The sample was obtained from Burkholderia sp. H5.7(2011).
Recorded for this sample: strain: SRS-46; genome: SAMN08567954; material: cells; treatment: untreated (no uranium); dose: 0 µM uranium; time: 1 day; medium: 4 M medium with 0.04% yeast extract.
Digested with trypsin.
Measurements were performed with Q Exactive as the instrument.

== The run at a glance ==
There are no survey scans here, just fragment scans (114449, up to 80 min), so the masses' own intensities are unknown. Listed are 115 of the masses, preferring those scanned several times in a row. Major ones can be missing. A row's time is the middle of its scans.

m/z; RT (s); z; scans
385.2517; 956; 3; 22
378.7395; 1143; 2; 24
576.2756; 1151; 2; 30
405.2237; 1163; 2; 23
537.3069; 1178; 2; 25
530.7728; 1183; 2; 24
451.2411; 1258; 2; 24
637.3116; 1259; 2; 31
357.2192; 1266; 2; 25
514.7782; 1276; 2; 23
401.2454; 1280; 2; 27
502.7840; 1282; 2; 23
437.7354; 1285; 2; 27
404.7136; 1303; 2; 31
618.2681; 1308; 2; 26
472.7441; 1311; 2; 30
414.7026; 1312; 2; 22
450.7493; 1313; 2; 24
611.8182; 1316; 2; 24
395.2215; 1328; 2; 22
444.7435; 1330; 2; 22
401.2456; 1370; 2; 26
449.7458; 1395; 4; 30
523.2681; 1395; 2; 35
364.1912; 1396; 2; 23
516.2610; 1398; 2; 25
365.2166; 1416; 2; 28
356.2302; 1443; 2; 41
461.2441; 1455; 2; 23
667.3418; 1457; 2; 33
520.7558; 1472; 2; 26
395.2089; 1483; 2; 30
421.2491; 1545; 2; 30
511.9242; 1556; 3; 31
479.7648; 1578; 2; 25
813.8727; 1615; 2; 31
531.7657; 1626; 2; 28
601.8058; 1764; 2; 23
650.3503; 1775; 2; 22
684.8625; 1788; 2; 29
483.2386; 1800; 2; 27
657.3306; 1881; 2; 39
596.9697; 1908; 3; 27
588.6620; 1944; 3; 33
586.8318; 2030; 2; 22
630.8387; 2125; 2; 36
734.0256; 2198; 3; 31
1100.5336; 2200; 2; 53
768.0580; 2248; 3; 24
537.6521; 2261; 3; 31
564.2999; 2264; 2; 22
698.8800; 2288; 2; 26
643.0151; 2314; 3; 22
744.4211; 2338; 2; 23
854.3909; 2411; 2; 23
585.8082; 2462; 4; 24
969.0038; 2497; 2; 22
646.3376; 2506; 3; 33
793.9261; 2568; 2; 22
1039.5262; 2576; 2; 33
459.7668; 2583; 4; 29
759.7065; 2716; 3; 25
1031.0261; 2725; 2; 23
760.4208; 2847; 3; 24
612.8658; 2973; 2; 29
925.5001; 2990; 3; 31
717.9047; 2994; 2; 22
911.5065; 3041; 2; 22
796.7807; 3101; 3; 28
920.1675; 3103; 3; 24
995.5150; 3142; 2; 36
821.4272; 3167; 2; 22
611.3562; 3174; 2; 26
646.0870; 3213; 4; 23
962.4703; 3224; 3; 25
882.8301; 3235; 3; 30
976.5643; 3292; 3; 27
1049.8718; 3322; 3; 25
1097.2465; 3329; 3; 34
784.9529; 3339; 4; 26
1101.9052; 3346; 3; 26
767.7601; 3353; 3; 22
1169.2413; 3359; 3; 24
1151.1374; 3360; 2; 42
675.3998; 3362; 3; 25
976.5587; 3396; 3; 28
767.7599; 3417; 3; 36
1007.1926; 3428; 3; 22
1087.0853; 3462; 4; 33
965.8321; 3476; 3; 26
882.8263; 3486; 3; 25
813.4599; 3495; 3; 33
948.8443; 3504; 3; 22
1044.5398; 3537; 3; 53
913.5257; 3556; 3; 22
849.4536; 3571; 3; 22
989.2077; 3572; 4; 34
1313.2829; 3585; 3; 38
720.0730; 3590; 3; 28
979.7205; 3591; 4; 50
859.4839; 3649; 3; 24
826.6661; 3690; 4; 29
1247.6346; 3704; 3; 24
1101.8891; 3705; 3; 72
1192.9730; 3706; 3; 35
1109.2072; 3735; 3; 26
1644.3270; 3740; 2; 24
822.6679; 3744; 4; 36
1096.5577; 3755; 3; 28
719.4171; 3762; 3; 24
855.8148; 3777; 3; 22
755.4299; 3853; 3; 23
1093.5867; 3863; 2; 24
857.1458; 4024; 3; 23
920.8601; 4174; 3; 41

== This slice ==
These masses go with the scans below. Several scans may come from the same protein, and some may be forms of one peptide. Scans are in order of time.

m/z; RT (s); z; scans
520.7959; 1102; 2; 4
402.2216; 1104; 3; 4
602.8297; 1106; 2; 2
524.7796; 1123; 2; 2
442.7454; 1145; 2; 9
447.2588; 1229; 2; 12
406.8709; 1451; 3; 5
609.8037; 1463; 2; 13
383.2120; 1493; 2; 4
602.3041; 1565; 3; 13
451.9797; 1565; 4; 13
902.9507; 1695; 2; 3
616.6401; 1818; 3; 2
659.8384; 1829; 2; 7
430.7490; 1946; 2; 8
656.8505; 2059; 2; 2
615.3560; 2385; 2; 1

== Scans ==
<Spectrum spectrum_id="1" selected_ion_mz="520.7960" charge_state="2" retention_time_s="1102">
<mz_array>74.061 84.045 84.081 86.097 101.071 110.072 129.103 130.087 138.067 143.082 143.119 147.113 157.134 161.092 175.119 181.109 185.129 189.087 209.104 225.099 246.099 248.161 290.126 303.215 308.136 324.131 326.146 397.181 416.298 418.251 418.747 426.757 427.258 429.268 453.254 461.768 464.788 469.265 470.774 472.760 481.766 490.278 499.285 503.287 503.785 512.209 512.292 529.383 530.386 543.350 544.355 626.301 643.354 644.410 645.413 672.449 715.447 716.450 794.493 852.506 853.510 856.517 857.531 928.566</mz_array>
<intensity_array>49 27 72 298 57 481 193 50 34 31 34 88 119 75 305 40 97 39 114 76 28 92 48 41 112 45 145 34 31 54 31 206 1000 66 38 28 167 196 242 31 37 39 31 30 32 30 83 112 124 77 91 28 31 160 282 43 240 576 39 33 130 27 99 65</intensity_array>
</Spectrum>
Call: TSHADLIKR (confidence 99%)
From: ATP synthase subunit alpha (atpA, A0AA88ZC54, Burkholderia cepacia)
Interpreted peaks: {"110.072": "immonium H", "175.119": "y1", "86.097": "immonium L/I", "715.447": "y6", "426.757": "y7 2+", "644.410": "y5", "326.146": "b3", "308.136": "b3-H2O", "529.383": "y4", "161.092": "a2", "84.081": "immonium K-NH3", "74.061": "a1", "324.131": "HAD internal", "303.215": "y2", "189.087": "b2", "397.181": "b4", "852.506": "y7", "416.298": "y3", "512.209": "b5"}

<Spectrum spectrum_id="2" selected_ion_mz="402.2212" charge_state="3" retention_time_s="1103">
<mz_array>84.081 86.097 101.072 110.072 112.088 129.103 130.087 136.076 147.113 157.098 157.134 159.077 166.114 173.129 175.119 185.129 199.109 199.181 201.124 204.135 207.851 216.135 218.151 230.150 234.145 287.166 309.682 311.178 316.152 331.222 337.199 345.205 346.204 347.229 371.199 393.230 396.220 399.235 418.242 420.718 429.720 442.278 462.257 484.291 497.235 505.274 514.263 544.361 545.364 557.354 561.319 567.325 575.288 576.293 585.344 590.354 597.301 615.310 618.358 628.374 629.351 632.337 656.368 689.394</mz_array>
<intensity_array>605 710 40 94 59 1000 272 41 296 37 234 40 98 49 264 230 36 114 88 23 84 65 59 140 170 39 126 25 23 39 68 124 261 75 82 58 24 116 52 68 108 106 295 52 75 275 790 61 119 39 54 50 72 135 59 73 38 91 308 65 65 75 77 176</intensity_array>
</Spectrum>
Call: RIEDTKDLSK (confidence 99%)
From: ATP synthase subunit alpha (atpA, A0AA88ZC54, Burkholderia cepacia)
Interpreted peaks: {"129.103": "y1-H2O", "514.263": "b4", "86.097": "immonium L/I", "84.081": "immonium K-NH3", "147.113": "y1", "462.257": "y4", "130.087": "y1-NH3", "346.204": "y6 2+", "234.145": "y2", "399.235": "b3", "429.720": "b7 2+", "615.310": "b5", "497.235": "b4-NH3", "347.229": "y3", "590.354": "y5", "337.199": "y6-H2O 2+", "420.718": "b7-H2O 2+", "216.135": "y2-H2O", "112.088": "immonium R-NH3", "287.166": "y5-NH3 2+", "597.301": "b5-H2O", "396.220": "p-H2O 3+", "316.152": "DLS internal"}

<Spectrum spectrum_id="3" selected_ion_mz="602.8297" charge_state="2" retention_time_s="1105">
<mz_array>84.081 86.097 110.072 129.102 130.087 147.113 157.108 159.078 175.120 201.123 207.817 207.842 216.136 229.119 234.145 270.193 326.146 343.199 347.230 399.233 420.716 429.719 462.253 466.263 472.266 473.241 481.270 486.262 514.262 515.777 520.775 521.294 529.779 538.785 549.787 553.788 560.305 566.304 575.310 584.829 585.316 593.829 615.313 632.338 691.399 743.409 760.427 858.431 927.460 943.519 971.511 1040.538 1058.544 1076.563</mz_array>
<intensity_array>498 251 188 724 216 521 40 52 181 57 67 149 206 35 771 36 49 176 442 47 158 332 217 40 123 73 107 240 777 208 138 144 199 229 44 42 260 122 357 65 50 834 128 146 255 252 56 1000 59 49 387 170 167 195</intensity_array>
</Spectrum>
Same neutral mass as scan 2, at another charge and at about the same time. Recurring here: that scan's b3, b4, b5, b7 2+, y1, y2, y3 and y4.
Call: RIEDTKDLSK (confidence 99%)
From: ATP synthase subunit alpha (atpA, A0AA88ZC54, Burkholderia cepacia)
Interpreted peaks: {"858.431": "b7", "593.829": "p-H2O 2+", "514.262": "b4", "234.145": "y2", "129.102": "y1-H2O", "147.113": "y1", "84.081": "immonium K-NH3", "347.230": "y3", "971.511": "b8", "429.719": "b7 2+", "691.399": "y6", "743.409": "b6", "86.097": "immonium L/I", "486.262": "b8 2+", "462.253": "y4", "130.087": "y1-NH3", "515.777": "y9-H2O 2+", "216.136": "y2-H2O", "529.779": "b9 2+", "1040.538": "b9-H2O", "1058.544": "b9", "420.716": "b7-H2O 2+", "520.775": "b9-H2O 2+", "615.313": "b5", "201.123": "LS internal", "943.519": "a8", "399.233": "b3", "270.193": "b2", "229.119": "DL internal"}

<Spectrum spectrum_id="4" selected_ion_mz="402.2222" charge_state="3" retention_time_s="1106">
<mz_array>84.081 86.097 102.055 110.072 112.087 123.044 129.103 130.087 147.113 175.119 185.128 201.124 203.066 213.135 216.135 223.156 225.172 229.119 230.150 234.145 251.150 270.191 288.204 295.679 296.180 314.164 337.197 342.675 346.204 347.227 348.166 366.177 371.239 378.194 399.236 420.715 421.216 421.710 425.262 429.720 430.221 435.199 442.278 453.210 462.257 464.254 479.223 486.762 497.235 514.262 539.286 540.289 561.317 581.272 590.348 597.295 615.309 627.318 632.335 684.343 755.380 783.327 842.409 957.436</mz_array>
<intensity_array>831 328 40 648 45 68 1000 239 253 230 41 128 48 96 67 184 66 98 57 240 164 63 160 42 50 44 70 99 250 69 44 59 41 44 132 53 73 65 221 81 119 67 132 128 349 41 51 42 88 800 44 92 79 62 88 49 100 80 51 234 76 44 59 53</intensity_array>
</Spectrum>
Same neutral mass as scan 3, in a different charge state and at about the same time. Recurring here: that scan's b3, b4, b5, b7 2+, y1, y2, y3 and y4.
Call: RIEDTKDLSK (confidence 99%)
From: ATP synthase subunit alpha (atpA, A0AA88ZC54, Burkholderia cepacia)
Interpreted peaks: {"129.103": "y1-H2O", "84.081": "immonium K-NH3", "514.262": "b4", "462.257": "y4", "86.097": "immonium L/I", "147.113": "y1", "346.204": "y6 2+", "234.145": "y2", "130.087": "y1-NH3", "399.236": "b3", "615.309": "b5", "497.235": "b4-NH3", "590.348": "y5", "429.720": "b7 2+", "337.197": "y6-H2O 2+", "347.227": "y3", "216.135": "y2-H2O", "270.191": "b2", "420.715": "b7-H2O 2+", "597.295": "b5-H2O", "112.087": "immonium R-NH3", "295.679": "y5 2+", "371.239": "a3", "102.055": "immonium E"}

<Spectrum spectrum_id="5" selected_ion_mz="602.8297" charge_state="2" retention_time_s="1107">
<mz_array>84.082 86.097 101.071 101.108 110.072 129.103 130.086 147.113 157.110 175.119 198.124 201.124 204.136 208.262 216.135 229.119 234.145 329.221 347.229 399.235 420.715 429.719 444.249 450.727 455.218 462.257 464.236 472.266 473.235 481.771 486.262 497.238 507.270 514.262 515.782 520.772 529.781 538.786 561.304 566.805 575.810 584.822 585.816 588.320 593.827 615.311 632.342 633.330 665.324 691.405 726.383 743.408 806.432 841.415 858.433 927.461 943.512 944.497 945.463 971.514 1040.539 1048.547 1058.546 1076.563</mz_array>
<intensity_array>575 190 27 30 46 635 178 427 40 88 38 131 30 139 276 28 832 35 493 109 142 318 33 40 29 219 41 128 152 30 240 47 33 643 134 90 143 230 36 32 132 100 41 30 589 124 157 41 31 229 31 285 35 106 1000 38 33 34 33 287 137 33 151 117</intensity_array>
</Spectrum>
Same precursor as scan 3 and at about the same time. Shared peaks include scan 3's b8 2+, b9, b9 2+, y1, y2, y3, y4 and y6.
Call: RIEDTKDLSK (confidence 99%)
From: ATP synthase subunit alpha (atpA, A0AA88ZC54, Burkholderia cepacia)
Interpreted peaks: {"858.433": "b7", "234.145": "y2", "514.262": "b4", "129.103": "y1-H2O", "593.827": "p-H2O 2+", "84.082": "immonium K-NH3", "347.229": "y3", "147.113": "y1", "429.719": "b7 2+", "971.514": "b8", "743.408": "b6", "216.135": "y2-H2O", "486.262": "b8 2+", "691.405": "y6", "462.257": "y4", "86.097": "immonium L/I", "130.086": "y1-NH3", "1058.546": "b9", "529.781": "b9 2+", "420.715": "b7-H2O 2+", "1040.539": "b9-H2O", "515.782": "y9-H2O 2+", "201.124": "LS internal", "615.311": "b5", "399.235": "b3", "841.415": "b7-NH3", "520.772": "b9-H2O 2+", "497.238": "b4-NH3", "806.432": "y7", "329.221": "y3-H2O", "444.249": "y4-H2O", "1048.547": "y9", "726.383": "b6-NH3", "101.108": "immonium K", "229.119": "DL internal"}

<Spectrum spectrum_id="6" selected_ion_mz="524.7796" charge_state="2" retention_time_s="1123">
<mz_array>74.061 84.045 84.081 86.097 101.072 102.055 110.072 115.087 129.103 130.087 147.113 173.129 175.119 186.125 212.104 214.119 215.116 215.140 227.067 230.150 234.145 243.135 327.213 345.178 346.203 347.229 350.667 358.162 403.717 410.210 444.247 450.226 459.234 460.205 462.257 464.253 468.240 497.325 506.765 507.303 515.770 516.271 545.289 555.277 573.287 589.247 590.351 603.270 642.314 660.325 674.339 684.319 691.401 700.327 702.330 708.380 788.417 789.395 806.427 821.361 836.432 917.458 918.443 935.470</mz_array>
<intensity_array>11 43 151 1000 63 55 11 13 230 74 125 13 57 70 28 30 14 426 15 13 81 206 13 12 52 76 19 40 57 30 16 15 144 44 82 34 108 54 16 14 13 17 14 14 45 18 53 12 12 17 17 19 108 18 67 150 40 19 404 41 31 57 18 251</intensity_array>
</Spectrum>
Against scan 2, this peptide measures about 156.10 Da lighter. Shared peaks include that scan's y1, y2, y3, y4, y5 and y6 2+. Moved by the same mass: scan 2's b3 to 243.135 (b2 here), b4 to 358.162 (b3 here).
Call: IEDTKDLSK (confidence 99%)
From: ATP synthase subunit alpha (atpA, A0AA88ZC54, Burkholderia cepacia)
Interpreted peaks: {"86.097": "immonium L/I", "215.140": "a2", "806.427": "y7", "935.470": "y8", "129.103": "y1-H2O", "243.135": "b2", "84.081": "immonium K-NH3", "459.234": "y8-H2O 2+", "147.113": "y1", "468.240": "y8 2+", "691.401": "y6", "462.257": "y4", "234.145": "y2", "347.229": "y3", "130.087": "y1-NH3", "702.330": "b6", "403.717": "y7 2+", "917.458": "y8-H2O", "102.055": "immonium E", "590.351": "y5", "346.203": "y6 2+", "460.205": "DTKD internal", "84.045": "immonium E-H2O", "358.162": "b3", "788.417": "y7-H2O", "684.319": "b6-H2O", "789.395": "y7-NH3", "918.443": "y8-NH3", "674.339": "a6", "516.271": "p-NH3 2+", "444.247": "y4-H2O", "230.150": "TK internal", "515.770": "p-H2O 2+", "345.178": "DTK internal", "74.061": "immonium T"}

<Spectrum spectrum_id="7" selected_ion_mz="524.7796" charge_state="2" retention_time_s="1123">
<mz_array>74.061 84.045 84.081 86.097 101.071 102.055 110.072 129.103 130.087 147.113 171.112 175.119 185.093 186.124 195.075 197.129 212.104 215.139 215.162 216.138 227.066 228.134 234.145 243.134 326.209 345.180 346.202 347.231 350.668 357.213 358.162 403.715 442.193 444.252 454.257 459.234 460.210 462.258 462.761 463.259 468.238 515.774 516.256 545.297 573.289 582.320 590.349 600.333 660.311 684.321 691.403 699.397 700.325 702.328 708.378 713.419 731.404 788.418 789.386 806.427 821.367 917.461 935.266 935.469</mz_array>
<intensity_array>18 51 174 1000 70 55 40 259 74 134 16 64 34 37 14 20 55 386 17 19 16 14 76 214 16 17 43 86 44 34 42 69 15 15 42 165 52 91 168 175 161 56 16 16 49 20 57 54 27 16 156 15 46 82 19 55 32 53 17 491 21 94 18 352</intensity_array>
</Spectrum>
The same precursor as scan 6 and at about the same time. Recurring here: that scan's y4, y5, y6, y6 2+, y7, y7 2+, y8 and y8 2+.
Call: IEDTKDLSK (confidence 99%)
From: ATP synthase subunit alpha (atpA, A0AA88ZC54, Burkholderia cepacia)
Interpreted peaks: {"86.097": "immonium L/I", "806.427": "y7", "215.139": "a2", "935.469": "y8", "129.103": "y1-H2O", "243.134": "b2", "84.081": "immonium K-NH3", "459.234": "y8-H2O 2+", "468.238": "y8 2+", "691.403": "y6", "147.113": "y1", "917.461": "y8-H2O", "462.258": "y4", "347.231": "y3", "702.328": "b6", "234.145": "y2", "130.087": "y1-NH3", "403.715": "y7 2+", "590.349": "y5", "515.774": "p-H2O 2+", "102.055": "immonium E", "788.418": "y7-H2O", "84.045": "immonium E-H2O", "346.202": "y6 2+", "358.162": "b3", "357.213": "KDL internal", "216.138": "y2-H2O", "74.061": "immonium T", "345.180": "DTK internal", "684.321": "b6-H2O", "444.252": "y4-H2O"}

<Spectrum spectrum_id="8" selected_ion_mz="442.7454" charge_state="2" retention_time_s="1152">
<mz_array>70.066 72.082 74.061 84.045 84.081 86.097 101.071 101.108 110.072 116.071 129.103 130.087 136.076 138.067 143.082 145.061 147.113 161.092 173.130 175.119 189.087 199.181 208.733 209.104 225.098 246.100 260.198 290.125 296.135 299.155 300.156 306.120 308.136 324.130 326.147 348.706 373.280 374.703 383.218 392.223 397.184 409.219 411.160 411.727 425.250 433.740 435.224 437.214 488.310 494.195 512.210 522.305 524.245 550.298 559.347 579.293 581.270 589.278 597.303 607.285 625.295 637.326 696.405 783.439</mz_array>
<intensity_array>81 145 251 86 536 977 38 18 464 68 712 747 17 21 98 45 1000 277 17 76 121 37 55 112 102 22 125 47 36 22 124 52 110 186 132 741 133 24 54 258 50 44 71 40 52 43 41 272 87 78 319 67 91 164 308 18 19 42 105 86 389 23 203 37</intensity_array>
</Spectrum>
Compared with scan 1, this peptide measures about 156.10 Da lighter. Recurring here: scan 1's b2, b3, b4 and b5. Moved by the same mass: scan 1's y2 to 147.113 (y1 here), y3 to 260.198 (y2 here), y4 to 373.280 (y3 here), y5 to 488.310 (y4 here), y6 to 559.347 (y5 here).
Call: TSHADLIK (confidence 99%)
From: ATP synthase subunit alpha (atpA, A0AA88ZC54, Burkholderia cepacia)
Interpreted peaks: {"147.113": "y1", "86.097": "immonium L/I", "130.087": "y1-NH3", "348.706": "y6 2+", "129.103": "y1-H2O", "84.081": "immonium K-NH3", "110.072": "immonium H", "625.295": "b6", "512.210": "b5", "559.347": "y5", "161.092": "a2", "437.214": "HADL internal", "392.223": "y7 2+", "74.061": "a1", "696.405": "y6", "324.130": "HAD internal", "373.280": "y3", "326.147": "b3", "260.198": "y2", "300.156": "ADL internal", "189.087": "b2", "209.104": "HA internal", "308.136": "b3-H2O", "597.303": "a6", "225.098": "SH internal", "488.310": "y4", "607.285": "b6-H2O", "494.195": "b5-H2O", "411.160": "SHAD internal", "383.218": "y7-H2O 2+", "397.184": "b4", "433.740": "p-H2O 2+", "783.439": "y7", "296.135": "SHA internal", "101.108": "immonium K"}

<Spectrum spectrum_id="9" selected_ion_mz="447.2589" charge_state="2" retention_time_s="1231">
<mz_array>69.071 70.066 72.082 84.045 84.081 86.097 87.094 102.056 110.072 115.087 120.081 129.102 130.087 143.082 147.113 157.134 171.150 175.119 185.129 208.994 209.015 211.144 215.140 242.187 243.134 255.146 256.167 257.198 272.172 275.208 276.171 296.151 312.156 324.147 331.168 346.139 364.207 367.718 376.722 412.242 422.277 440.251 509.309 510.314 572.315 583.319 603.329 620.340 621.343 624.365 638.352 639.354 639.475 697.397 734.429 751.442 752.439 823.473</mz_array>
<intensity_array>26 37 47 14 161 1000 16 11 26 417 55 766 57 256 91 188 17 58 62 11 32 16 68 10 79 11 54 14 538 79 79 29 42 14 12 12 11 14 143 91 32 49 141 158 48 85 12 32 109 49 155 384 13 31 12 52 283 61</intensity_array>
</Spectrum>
Call: AAIESFKK (confidence 99%)
From: ATP synthase subunit alpha (atpA, A0AA88ZC54, Burkholderia cepacia)
Interpreted peaks: {"86.097": "immonium L/I", "129.102": "y1-H2O", "115.087": "a2", "143.082": "b2", "84.081": "immonium K-NH3", "638.352": "y5", "509.309": "y4", "147.113": "y1", "275.208": "y2", "130.087": "y1-NH3", "120.081": "immonium F", "256.167": "b3", "751.442": "y6", "620.340": "y5-H2O", "422.277": "y3", "257.198": "y2-H2O", "84.045": "immonium E-H2O", "102.056": "immonium E"}

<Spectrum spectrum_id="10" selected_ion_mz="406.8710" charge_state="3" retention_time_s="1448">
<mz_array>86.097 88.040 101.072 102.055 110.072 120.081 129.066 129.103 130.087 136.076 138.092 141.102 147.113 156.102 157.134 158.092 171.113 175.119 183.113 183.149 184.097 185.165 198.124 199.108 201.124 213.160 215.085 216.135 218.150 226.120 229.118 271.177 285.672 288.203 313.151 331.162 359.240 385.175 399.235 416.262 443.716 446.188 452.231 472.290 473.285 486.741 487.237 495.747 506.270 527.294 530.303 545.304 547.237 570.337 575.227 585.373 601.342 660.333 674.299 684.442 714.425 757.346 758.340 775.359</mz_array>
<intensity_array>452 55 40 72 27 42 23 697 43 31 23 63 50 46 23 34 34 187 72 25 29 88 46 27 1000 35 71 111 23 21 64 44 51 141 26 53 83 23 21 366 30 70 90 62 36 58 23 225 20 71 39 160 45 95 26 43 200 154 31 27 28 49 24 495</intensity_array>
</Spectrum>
Call: DLSKDDEGALR (confidence 99%)
From: ATP synthase subunit alpha (atpA, A0AA88ZC54, Burkholderia cepacia)
Interpreted peaks: {"201.124": "a2", "775.359": "y7", "86.097": "immonium L/I", "416.262": "y4", "495.747": "y9 2+", "175.119": "y1", "545.304": "y5", "660.333": "y6", "288.203": "y2", "216.135": "SK internal", "452.231": "y8 2+", "359.240": "y3", "102.055": "immonium E", "527.294": "y5-H2O", "446.188": "SKDD internal", "229.118": "b2", "486.741": "y9-H2O 2+", "88.040": "a1", "331.162": "SKD internal", "757.346": "y7-H2O", "198.124": "SK-H2O internal", "271.177": "y2-NH3", "101.072": "GA-CO internal", "158.092": "y1-NH3", "674.299": "b6", "443.716": "y8-NH3 2+", "313.151": "SKD-H2O internal", "758.340": "y7-NH3", "487.237": "y9-NH3 2+", "129.066": "GA internal", "399.235": "y4-NH3"}

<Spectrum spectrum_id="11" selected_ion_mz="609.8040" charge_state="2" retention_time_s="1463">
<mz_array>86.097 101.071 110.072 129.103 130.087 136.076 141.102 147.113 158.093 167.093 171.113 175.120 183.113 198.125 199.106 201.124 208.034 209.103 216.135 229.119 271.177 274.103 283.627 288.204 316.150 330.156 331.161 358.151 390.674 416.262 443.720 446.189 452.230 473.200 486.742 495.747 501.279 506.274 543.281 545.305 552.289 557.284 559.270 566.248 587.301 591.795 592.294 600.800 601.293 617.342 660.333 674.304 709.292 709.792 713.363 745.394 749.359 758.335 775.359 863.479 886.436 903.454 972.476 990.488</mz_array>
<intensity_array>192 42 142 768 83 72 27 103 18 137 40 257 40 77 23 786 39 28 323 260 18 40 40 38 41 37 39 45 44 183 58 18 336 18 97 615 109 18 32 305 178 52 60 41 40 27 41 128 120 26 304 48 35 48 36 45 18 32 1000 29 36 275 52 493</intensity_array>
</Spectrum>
The same neutral mass as scan 10, in a different charge state and at about the same time. The peaks in common include that scan's y1, y2, y4, y5, y6, y7, y8 2+ and y9 2+.
Call: DLSKDDEGALR (confidence 99%)
From: ATP synthase subunit alpha (atpA, A0AA88ZC54, Burkholderia cepacia)
Interpreted peaks: {"775.359": "y7", "201.124": "a2", "495.747": "y9 2+", "990.488": "y9", "452.230": "y8 2+", "216.135": "SK internal", "545.305": "y5", "660.333": "y6", "903.454": "y8", "229.119": "b2", "175.120": "y1", "86.097": "immonium L/I", "416.262": "y4", "552.289": "y10 2+", "600.800": "p-H2O 2+", "601.293": "p-NH3 2+", "486.742": "y9-H2O 2+", "198.125": "SK-H2O internal", "559.270": "b5", "443.720": "y8-NH3 2+", "972.476": "y9-H2O", "674.304": "b6", "316.150": "b3", "331.161": "SKD internal", "288.204": "y2", "886.436": "y8-NH3", "758.335": "y7-NH3", "543.281": "y10-H2O 2+", "446.189": "SKDD internal", "271.177": "y2-NH3", "158.093": "y1-NH3"}

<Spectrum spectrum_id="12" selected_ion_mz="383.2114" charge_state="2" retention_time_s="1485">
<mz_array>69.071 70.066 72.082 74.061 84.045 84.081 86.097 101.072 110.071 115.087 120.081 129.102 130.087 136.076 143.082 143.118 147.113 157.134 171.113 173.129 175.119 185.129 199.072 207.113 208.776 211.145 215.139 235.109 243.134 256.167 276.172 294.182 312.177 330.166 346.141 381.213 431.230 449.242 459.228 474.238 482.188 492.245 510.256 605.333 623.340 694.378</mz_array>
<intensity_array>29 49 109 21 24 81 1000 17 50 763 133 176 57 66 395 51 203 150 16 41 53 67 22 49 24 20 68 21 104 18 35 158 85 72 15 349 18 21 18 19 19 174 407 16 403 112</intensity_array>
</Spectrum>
Relative to scan 9, this peptide measures about 128.09 Da lighter. The peaks in common include that scan's b2, b3 and y1. Shifted by that mass: that scan's y3 to 294.182 (y2 here), y4 to 381.213 (y3 here), y5 to 510.256 (y4 here), y6 to 623.340 (y5 here).
Call: AAIESFK (confidence 99%)
From: ATP synthase subunit alpha (atpA, A0AA88ZC54, Burkholderia cepacia)
Interpreted peaks: {"86.097": "immonium L/I", "115.087": "a2", "510.256": "y4", "623.340": "y5", "143.082": "b2", "381.213": "y3", "147.113": "y1", "129.102": "y1-H2O", "492.245": "y4-H2O", "294.182": "y2", "157.134": "AI-CO internal", "120.081": "immonium F", "694.378": "y6", "243.134": "IE internal", "312.177": "y5 2+", "84.081": "immonium K-NH3", "330.166": "IES internal", "215.139": "IE-CO internal", "185.129": "AI internal", "130.087": "y1-NH3", "207.113": "SF-CO internal", "276.172": "y2-H2O", "84.045": "immonium E-H2O", "235.109": "SF internal", "256.167": "b3", "605.333": "y5-H2O"}

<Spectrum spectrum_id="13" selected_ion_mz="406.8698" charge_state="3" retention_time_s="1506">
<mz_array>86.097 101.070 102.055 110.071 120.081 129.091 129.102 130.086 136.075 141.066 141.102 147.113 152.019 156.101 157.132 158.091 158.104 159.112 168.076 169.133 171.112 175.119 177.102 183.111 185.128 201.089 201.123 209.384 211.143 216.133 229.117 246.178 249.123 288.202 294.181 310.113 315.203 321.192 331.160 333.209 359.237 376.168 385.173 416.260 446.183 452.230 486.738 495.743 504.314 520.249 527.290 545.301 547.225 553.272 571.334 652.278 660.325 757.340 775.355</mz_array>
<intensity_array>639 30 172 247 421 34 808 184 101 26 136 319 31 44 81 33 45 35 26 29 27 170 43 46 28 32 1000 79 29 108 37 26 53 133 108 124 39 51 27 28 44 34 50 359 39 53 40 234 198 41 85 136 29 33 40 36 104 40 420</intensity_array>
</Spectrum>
Same precursor as scan 10. The peaks in common include that scan's y2, y3, y4, y5, y6, y7, y8 2+ and y9 2+.
Call: DLSKDDEGALR (confidence 99%)
From: ATP synthase subunit alpha (atpA, A0AA88ZC54, Burkholderia cepacia)
Interpreted peaks: {"201.123": "a2", "86.097": "immonium L/I", "775.355": "y7", "416.260": "y4", "495.743": "y9 2+", "102.055": "immonium E", "175.119": "y1", "545.301": "y5", "288.202": "y2", "216.133": "SK internal", "660.325": "y6", "527.290": "y5-H2O", "157.132": "AL-CO internal", "452.230": "y8 2+", "359.237": "y3", "757.340": "y7-H2O", "486.738": "y9-H2O 2+", "446.183": "SKDD internal", "229.117": "b2", "158.091": "y1-NH3", "185.128": "AL internal", "331.160": "SKD internal"}

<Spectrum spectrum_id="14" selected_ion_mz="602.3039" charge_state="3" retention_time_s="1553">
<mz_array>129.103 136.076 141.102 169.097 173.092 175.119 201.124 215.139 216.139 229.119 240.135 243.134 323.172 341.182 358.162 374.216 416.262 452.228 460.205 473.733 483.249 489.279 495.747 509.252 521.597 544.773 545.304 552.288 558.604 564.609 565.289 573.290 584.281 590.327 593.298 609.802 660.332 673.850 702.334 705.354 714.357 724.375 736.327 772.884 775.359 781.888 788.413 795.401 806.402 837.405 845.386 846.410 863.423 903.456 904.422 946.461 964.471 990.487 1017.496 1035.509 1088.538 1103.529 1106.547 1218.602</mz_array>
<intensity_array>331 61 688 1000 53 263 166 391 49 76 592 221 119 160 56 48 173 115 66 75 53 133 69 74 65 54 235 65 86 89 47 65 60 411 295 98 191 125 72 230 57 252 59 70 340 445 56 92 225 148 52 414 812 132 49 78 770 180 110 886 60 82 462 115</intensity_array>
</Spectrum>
Relative to scan 11, the neutral mass is about 586.30 Da heavier. The peaks in common include that scan's y5, y6, y7, y8, y8 2+, y9, y9 2+ and y10 2+.
Call: IEDTKDLSKDDEGALR (confidence 99%)
From: ATP synthase subunit alpha (atpA, A0AA88ZC54, Burkholderia cepacia)
Interpreted peaks: {"781.888": "y14 2+", "846.410": "y15 2+", "215.139": "a2", "775.359": "y7", "175.119": "y1", "724.375": "y13 2+", "545.304": "y5", "243.134": "b2", "660.332": "y6", "990.487": "y9", "416.262": "y4", "837.405": "y15-H2O 2+", "903.456": "y8", "673.850": "y12 2+", "452.228": "y8 2+", "1218.602": "y11", "609.802": "y11 2+", "564.609": "y15 3+", "702.334": "b6", "772.884": "y14-H2O 2+", "495.747": "y9 2+", "460.205": "DTKD internal", "552.288": "y10 2+", "521.597": "y14 3+", "573.290": "b10 2+", "358.162": "b3", "483.249": "y13 3+"}

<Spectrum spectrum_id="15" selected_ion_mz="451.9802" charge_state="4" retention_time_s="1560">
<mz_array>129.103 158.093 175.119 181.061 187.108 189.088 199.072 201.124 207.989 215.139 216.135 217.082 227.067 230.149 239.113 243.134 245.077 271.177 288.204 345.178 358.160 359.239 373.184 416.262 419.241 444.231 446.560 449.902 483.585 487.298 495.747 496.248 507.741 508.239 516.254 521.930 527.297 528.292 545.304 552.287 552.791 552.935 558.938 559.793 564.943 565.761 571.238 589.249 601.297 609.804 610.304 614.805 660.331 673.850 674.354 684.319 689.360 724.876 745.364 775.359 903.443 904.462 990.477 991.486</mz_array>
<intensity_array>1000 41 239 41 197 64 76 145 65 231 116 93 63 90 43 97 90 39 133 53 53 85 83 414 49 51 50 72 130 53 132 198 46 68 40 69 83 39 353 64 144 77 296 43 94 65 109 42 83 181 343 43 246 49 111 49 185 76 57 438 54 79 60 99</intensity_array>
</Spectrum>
Same neutral mass as scan 14, in a different charge state and at about the same time. Recurring here: scan 14's y6, y7, y8, y9, y9 2+, y10 2+, y11 2+ and y12 2+.
Call: IEDTKDLSKDDEGALR (confidence 99%)
From: ATP synthase subunit alpha (atpA, A0AA88ZC54, Burkholderia cepacia)
Interpreted peaks: {"775.359": "y7", "416.262": "y4", "545.304": "y5", "660.331": "y6", "175.119": "y1", "215.139": "a2", "609.804": "y11 2+", "288.204": "y2", "495.747": "y9 2+", "243.134": "b2", "359.239": "y3", "601.297": "y11-NH3 2+", "527.297": "y5-H2O", "552.287": "y10 2+", "990.477": "y9", "903.443": "y8", "345.178": "DTK internal", "358.160": "b3", "673.850": "y12 2+", "684.319": "b6-H2O", "158.093": "y1-NH3", "271.177": "y2-NH3"}

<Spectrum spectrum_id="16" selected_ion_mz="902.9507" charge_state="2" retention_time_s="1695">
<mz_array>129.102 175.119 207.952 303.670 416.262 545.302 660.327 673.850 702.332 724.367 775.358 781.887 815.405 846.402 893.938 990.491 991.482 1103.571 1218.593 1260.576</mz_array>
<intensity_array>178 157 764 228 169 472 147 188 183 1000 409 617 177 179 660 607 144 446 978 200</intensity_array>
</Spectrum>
Same neutral mass as scan 14, at another charge, but 2 min later. Shared peaks include that scan's y6, y7, y9, y11, y12 2+, y13 2+, y14 2+ and y15 2+.
Call: IEDTKDLSKDDEGALR (confidence 99%)
From: ATP synthase subunit alpha (atpA, A0AA88ZC54, Burkholderia cepacia)
Interpreted peaks: {"724.367": "y13 2+", "1218.593": "y11", "893.938": "p-H2O 2+", "781.887": "y14 2+", "990.491": "y9", "545.302": "y5", "1103.571": "y10", "775.358": "y7", "1260.576": "b11", "673.850": "y12 2+", "702.332": "b6", "846.402": "y15 2+", "815.405": "b7", "416.262": "y4", "175.119": "y1", "660.327": "y6"}

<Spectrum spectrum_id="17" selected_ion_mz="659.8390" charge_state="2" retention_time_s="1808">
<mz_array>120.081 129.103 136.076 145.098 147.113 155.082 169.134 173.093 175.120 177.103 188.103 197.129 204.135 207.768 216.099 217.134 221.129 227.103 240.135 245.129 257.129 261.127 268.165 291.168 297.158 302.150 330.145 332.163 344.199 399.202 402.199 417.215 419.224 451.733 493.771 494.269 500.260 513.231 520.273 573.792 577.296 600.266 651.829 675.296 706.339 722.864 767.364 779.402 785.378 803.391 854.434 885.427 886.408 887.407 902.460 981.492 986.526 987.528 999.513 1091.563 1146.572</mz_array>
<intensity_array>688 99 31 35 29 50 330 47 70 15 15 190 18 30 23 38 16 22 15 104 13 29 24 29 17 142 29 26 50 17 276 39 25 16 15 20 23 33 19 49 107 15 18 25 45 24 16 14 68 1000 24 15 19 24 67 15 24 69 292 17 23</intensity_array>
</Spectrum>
Call: ATFPVPEGTQSGK (confidence 99%)
From: Chaperone protein DnaJ (dnaJ, A0AB73FZG7, Burkholderia ubonensis)
Interpreted peaks: {"803.391": "y8", "120.081": "immonium F", "169.134": "PV-CO internal", "999.513": "y10", "402.199": "y8 2+", "197.129": "PV internal", "302.150": "b3-H2O", "577.296": "y6", "245.129": "FP internal", "129.103": "y1-H2O", "785.378": "y8-H2O", "902.460": "y9", "155.082": "b2-H2O", "344.199": "FPV internal", "573.792": "y11 2+", "173.093": "b2", "706.339": "y7", "417.215": "b4", "217.134": "FP-CO internal", "145.098": "a2", "513.231": "PEGTQ internal", "147.113": "y1", "291.168": "y3", "419.224": "y4", "1146.572": "y11", "500.260": "y10 2+", "216.099": "QS internal", "227.103": "PE internal", "520.273": "y5", "204.135": "y2", "399.202": "b4-H2O", "451.733": "y9 2+", "885.427": "y9-NH3", "188.103": "QS-CO internal", "981.492": "y10-H2O", "600.266": "PEGTQS internal"}

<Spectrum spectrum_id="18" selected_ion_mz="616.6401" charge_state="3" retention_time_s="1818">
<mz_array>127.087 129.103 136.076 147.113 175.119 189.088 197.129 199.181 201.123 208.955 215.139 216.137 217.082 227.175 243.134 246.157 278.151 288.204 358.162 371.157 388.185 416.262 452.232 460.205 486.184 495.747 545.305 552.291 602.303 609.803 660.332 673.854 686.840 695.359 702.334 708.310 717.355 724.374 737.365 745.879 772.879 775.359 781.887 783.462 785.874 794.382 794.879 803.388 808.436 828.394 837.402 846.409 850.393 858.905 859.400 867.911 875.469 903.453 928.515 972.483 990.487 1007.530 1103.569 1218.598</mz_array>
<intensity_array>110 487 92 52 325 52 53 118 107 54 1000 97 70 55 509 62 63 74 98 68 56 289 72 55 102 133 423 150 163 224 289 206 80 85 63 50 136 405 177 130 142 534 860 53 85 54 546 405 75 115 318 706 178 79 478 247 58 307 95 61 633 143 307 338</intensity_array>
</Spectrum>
Relative to scan 15, this peptide measures about 43.01 Da heavier. Recurring here: that scan's y5, y6, y7, y8, y9, y9 2+, y10 2+ and y11 2+. Moved by the same mass, divided by the ion's charge: that scan's y12 2+ to 695.359.
Call: IEDTK[+43.0058]DLSKDDEGALR (confidence 85%); none of these (confidence 15%)
From: ATP synthase subunit alpha (atpA, A0AA88ZC54, Burkholderia cepacia)
Interpreted peaks: {"215.139": "a2", "990.487": "y9", "794.879": "y14-NH3 2+", "775.359": "y7", "243.134": "b2", "859.400": "y15-NH3 2+", "545.305": "y5", "803.388": "y14 2+", "1218.598": "y11", "175.119": "y1", "837.402": "b15 2+", "1103.569": "y10", "903.453": "y8", "416.262": "y4", "660.332": "y6", "867.911": "y15 2+", "609.803": "y11 2+", "737.365": "y13-NH3 2+", "552.291": "y10 2+", "495.747": "y9 2+", "745.879": "y13 2+", "828.394": "b15-H2O 2+", "201.123": "LS internal", "358.162": "b3", "695.359": "y12 2+", "686.840": "y12-NH3 2+", "858.905": "y15-H2O 2+", "288.204": "y2", "452.232": "y8 2+", "217.082": "DT internal", "972.483": "y9-H2O", "388.185": "y7 2+", "794.382": "y14-H2O 2+", "189.088": "DT-CO internal", "708.310": "b12-NH3 2+"}

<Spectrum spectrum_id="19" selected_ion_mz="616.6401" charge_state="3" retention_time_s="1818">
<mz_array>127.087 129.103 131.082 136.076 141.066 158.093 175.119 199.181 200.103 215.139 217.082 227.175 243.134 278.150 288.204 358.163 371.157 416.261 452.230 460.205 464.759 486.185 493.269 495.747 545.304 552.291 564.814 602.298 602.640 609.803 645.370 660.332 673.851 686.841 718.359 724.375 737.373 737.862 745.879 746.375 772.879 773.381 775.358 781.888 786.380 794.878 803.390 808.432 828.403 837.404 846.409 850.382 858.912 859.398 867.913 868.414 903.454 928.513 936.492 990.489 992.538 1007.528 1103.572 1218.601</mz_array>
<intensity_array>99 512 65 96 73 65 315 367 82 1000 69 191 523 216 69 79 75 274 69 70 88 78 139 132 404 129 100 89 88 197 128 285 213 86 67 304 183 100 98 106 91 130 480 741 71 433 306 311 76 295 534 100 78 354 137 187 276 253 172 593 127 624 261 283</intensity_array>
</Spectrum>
The same precursor as scan 18 and at about the same time. Recurring here: that scan's y9 2+, y10, y10 2+, y11, y11 2+, y13 2+, y14 2+ and y15 2+.
Call: IEDTK[+43.0058]DLSKDDEGALR (confidence 70%); [+43.0058]-IEDTKDLSKDDEGALR (confidence 10%); none of these (confidence 20%)
The doubt is over which residue is modified.
From: ATP synthase subunit alpha (atpA, A0AA88ZC54, Burkholderia cepacia), if the peptide is right
Interpreted peaks for the leading candidate: {"215.139": "a2", "990.489": "y9", "243.134": "b2", "775.358": "y7", "794.878": "y14-NH3 2+", "545.304": "y5", "859.398": "y15-NH3 2+", "175.119": "y1", "803.390": "y14 2+", "837.404": "b15 2+", "660.332": "y6", "1218.601": "y11", "903.454": "y8", "416.261": "y4", "1103.572": "y10", "609.803": "y11 2+", "868.414": "y15 2+ iso1", "867.913": "y15 2+", "495.747": "y9 2+", "552.291": "y10 2+", "746.375": "y13 2+ iso1", "745.879": "y13 2+", "686.841": "y12-NH3 2+", "358.163": "b3", "858.912": "y15-H2O 2+", "217.082": "DT internal", "452.230": "y8 2+", "288.204": "y2", "158.093": "y1-NH3"}

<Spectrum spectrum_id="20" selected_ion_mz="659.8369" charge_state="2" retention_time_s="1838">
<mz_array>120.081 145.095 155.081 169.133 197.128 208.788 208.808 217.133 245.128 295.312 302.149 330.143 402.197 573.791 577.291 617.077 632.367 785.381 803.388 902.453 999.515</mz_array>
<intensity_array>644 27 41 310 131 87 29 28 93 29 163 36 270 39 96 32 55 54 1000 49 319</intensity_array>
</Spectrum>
The same precursor as scan 17. The peaks in common include that scan's y6, y8, y8 2+, y9, y10 and y11 2+.
Call: ATFPVPEGTQSGK (confidence 90%)
From: Chaperone protein DnaJ (dnaJ, A0AB73FZG7, Burkholderia ubonensis)
Interpreted peaks: {"803.388": "y8", "120.081": "immonium F", "999.515": "y10", "169.133": "PV-CO internal", "402.197": "y8 2+", "302.149": "b3-H2O", "197.128": "PV internal", "577.291": "y6", "245.128": "FP internal", "785.381": "y8-H2O", "902.453": "y9", "155.081": "b2-H2O", "573.791": "y11 2+", "217.133": "FP-CO internal", "145.095": "a2"}

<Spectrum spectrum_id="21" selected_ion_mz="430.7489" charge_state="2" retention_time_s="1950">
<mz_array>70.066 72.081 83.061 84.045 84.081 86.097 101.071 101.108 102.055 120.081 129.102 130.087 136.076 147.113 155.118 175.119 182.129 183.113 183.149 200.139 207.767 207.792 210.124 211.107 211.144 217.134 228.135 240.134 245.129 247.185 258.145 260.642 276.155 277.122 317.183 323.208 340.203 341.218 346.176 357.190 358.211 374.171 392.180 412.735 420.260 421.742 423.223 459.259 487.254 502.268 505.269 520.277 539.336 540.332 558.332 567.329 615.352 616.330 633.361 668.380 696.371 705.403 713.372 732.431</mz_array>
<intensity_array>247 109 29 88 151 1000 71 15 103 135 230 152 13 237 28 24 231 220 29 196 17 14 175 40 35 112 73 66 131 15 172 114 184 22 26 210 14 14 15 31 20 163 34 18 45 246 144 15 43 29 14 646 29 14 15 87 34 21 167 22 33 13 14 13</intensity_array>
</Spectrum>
Call: QVLPFEK (confidence 99%)
From: ATP synthase subunit alpha (atpA, A0AA88ZC54, Burkholderia cepacia)
Interpreted peaks: {"86.097": "immonium L/I", "520.277": "y4", "70.066": "immonium P", "421.742": "p-H2O 2+", "147.113": "y1", "129.102": "y1-H2O", "323.208": "b3-H2O", "200.139": "a2", "276.155": "y2", "210.124": "b2-H2O", "258.145": "y2-H2O", "633.361": "y5", "374.171": "PFE internal", "130.087": "y1-NH3", "84.081": "immonium K-NH3", "423.223": "y3", "120.081": "immonium F", "245.129": "PF internal", "260.642": "y4 2+", "217.134": "PF-CO internal", "72.081": "immonium V", "102.055": "immonium E", "84.045": "immonium E-H2O", "567.329": "b5-H2O", "228.135": "b2", "101.071": "a1", "420.260": "b4-H2O", "487.254": "LPFE internal", "211.107": "b2-NH3", "211.144": "LP internal", "615.352": "y5-H2O", "696.371": "b6-H2O", "183.149": "LP-CO internal", "502.268": "y4-H2O", "317.183": "y5 2+", "616.330": "y5-NH3", "358.211": "LPF internal", "101.108": "immonium K", "341.218": "b3", "732.431": "y6"}

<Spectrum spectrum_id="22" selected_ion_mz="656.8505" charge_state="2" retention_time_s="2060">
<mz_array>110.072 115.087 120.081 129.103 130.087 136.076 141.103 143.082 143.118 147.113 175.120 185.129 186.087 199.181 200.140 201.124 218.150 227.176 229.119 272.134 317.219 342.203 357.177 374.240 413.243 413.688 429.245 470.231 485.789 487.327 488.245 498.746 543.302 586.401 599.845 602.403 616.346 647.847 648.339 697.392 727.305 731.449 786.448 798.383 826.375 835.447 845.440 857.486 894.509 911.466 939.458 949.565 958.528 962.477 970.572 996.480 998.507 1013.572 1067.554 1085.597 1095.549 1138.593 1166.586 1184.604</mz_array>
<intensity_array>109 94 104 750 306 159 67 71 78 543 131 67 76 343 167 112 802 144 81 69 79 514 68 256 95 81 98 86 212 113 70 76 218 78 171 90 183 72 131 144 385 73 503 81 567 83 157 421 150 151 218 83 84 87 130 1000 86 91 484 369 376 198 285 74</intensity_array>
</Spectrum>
Call: RDYYEVLGVAK (confidence 99%)
From: Chaperone protein DnaJ (dnaJ, A0AB73FZG7, Burkholderia ubonensis)
Interpreted peaks: {"996.480": "b8", "218.150": "y2", "129.103": "y1-H2O", "826.375": "b6", "147.113": "y1", "342.203": "EVL internal", "1067.554": "a9", "727.305": "b5", "1095.549": "b9", "130.087": "y1-NH3", "1166.586": "b10", "374.240": "y4", "939.458": "b7", "1138.593": "a10", "200.140": "y2-H2O", "136.076": "immonium Y", "911.466": "a7", "648.339": "p-NH3 2+", "487.327": "y5", "201.124": "y2-NH3", "470.231": "b7 2+", "798.383": "a6", "229.119": "EV internal", "413.688": "b6 2+", "317.219": "y3", "498.746": "b8 2+", "647.847": "p-H2O 2+", "272.134": "b2"}

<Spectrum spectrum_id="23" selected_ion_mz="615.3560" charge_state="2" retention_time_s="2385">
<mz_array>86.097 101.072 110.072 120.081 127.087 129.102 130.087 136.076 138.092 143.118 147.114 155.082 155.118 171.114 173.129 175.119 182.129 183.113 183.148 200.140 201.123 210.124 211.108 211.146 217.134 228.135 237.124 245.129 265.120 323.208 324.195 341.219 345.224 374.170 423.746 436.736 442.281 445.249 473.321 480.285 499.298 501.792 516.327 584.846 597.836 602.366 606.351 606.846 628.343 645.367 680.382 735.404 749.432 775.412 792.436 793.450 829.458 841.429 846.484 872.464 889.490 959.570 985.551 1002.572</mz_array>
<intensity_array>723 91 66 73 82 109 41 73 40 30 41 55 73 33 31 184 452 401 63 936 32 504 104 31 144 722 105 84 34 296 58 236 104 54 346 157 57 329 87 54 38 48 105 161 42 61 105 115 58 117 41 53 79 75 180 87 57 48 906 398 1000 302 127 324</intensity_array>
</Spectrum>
Compared with scan 21, this peptide measures about 369.21 Da heavier. The peaks in common include that scan's b2 and b3. Moved by the same mass, divided by the ion's charge: that scan's y1 to 516.327 (y4 here), y2 to 645.367 (y5 here), y3 to 792.436 (y6 here), y4 to 889.490 (y7 here), y4 2+ to 445.249 (y7 2+ here).
Call: QVLPFEK[+43.0058]GLR (confidence 90%)
From: ATP synthase subunit alpha (atpA, A0AA88ZC54, Burkholderia cepacia)
Interpreted peaks: {"889.490": "y7", "200.140": "a2", "86.097": "immonium L/I", "228.135": "b2", "210.124": "b2-H2O", "872.464": "y7-NH3", "445.249": "y7 2+", "1002.572": "y8", "323.208": "b3-H2O", "341.219": "b3", "175.119": "y1", "792.436": "y6", "436.736": "y7-NH3 2+", "217.134": "PF-CO internal", "985.551": "y8-NH3", "645.367": "y5", "606.846": "p-NH3 2+", "606.351": "p-H2O 2+", "516.327": "y4", "345.224": "y3", "211.108": "b2-NH3", "101.072": "a1", "245.129": "PF internal", "775.412": "y6-NH3", "120.081": "immonium F", "183.148": "LP-CO internal", "324.195": "b3-NH3", "628.343": "y5-NH3", "374.170": "PFE internal", "501.792": "y8 2+", "499.298": "y4-NH3", "171.114": "GL internal", "211.146": "LP internal", "143.118": "GL-CO internal"}

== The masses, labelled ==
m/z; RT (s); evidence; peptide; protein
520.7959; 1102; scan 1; TSHADLIKR; atpA
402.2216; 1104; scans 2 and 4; RIEDTKDLSK; atpA
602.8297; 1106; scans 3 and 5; RIEDTKDLSK; atpA
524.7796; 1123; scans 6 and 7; IEDTKDLSK; atpA
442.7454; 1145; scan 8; TSHADLIK; atpA
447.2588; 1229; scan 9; AAIESFKK; atpA
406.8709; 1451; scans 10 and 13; DLSKDDEGALR; atpA
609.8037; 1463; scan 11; DLSKDDEGALR; atpA
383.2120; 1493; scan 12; AAIESFK; atpA
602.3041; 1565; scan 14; IEDTKDLSKDDEGALR; atpA
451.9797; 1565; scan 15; IEDTKDLSKDDEGALR; atpA
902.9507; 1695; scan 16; IEDTKDLSKDDEGALR; atpA
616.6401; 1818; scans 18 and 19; IEDTK[+43.0058]DLSKDDEGALR; atpA
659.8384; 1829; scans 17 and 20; ATFPVPEGTQSGK; dnaJ
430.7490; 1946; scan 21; QVLPFEK; atpA
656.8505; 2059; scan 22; RDYYEVLGVAK; dnaJ
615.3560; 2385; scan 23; QVLPFEK[+43.0058]GLR; atpA

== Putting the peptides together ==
- Scans 1, 2, 3, 4, 5, 6, 7, 8, 9, 10, 11, 12, 13, 14, 15, 16, 18, 21 and 23: 10 peptides of ATP synthase subunit alpha (atpA, A0AA88ZC54, Burkholderia cepacia). These scans cover residues 463-472 and 477-509 of its 513 residues. Scan 19 may belong here too.
- Scans 17, 20 and 22: 2 peptides of Chaperone protein DnaJ (dnaJ, A0AB73FZG7, Burkholderia ubonensis). These scans cover residues 4-14 and 295-307 of its 377 residues.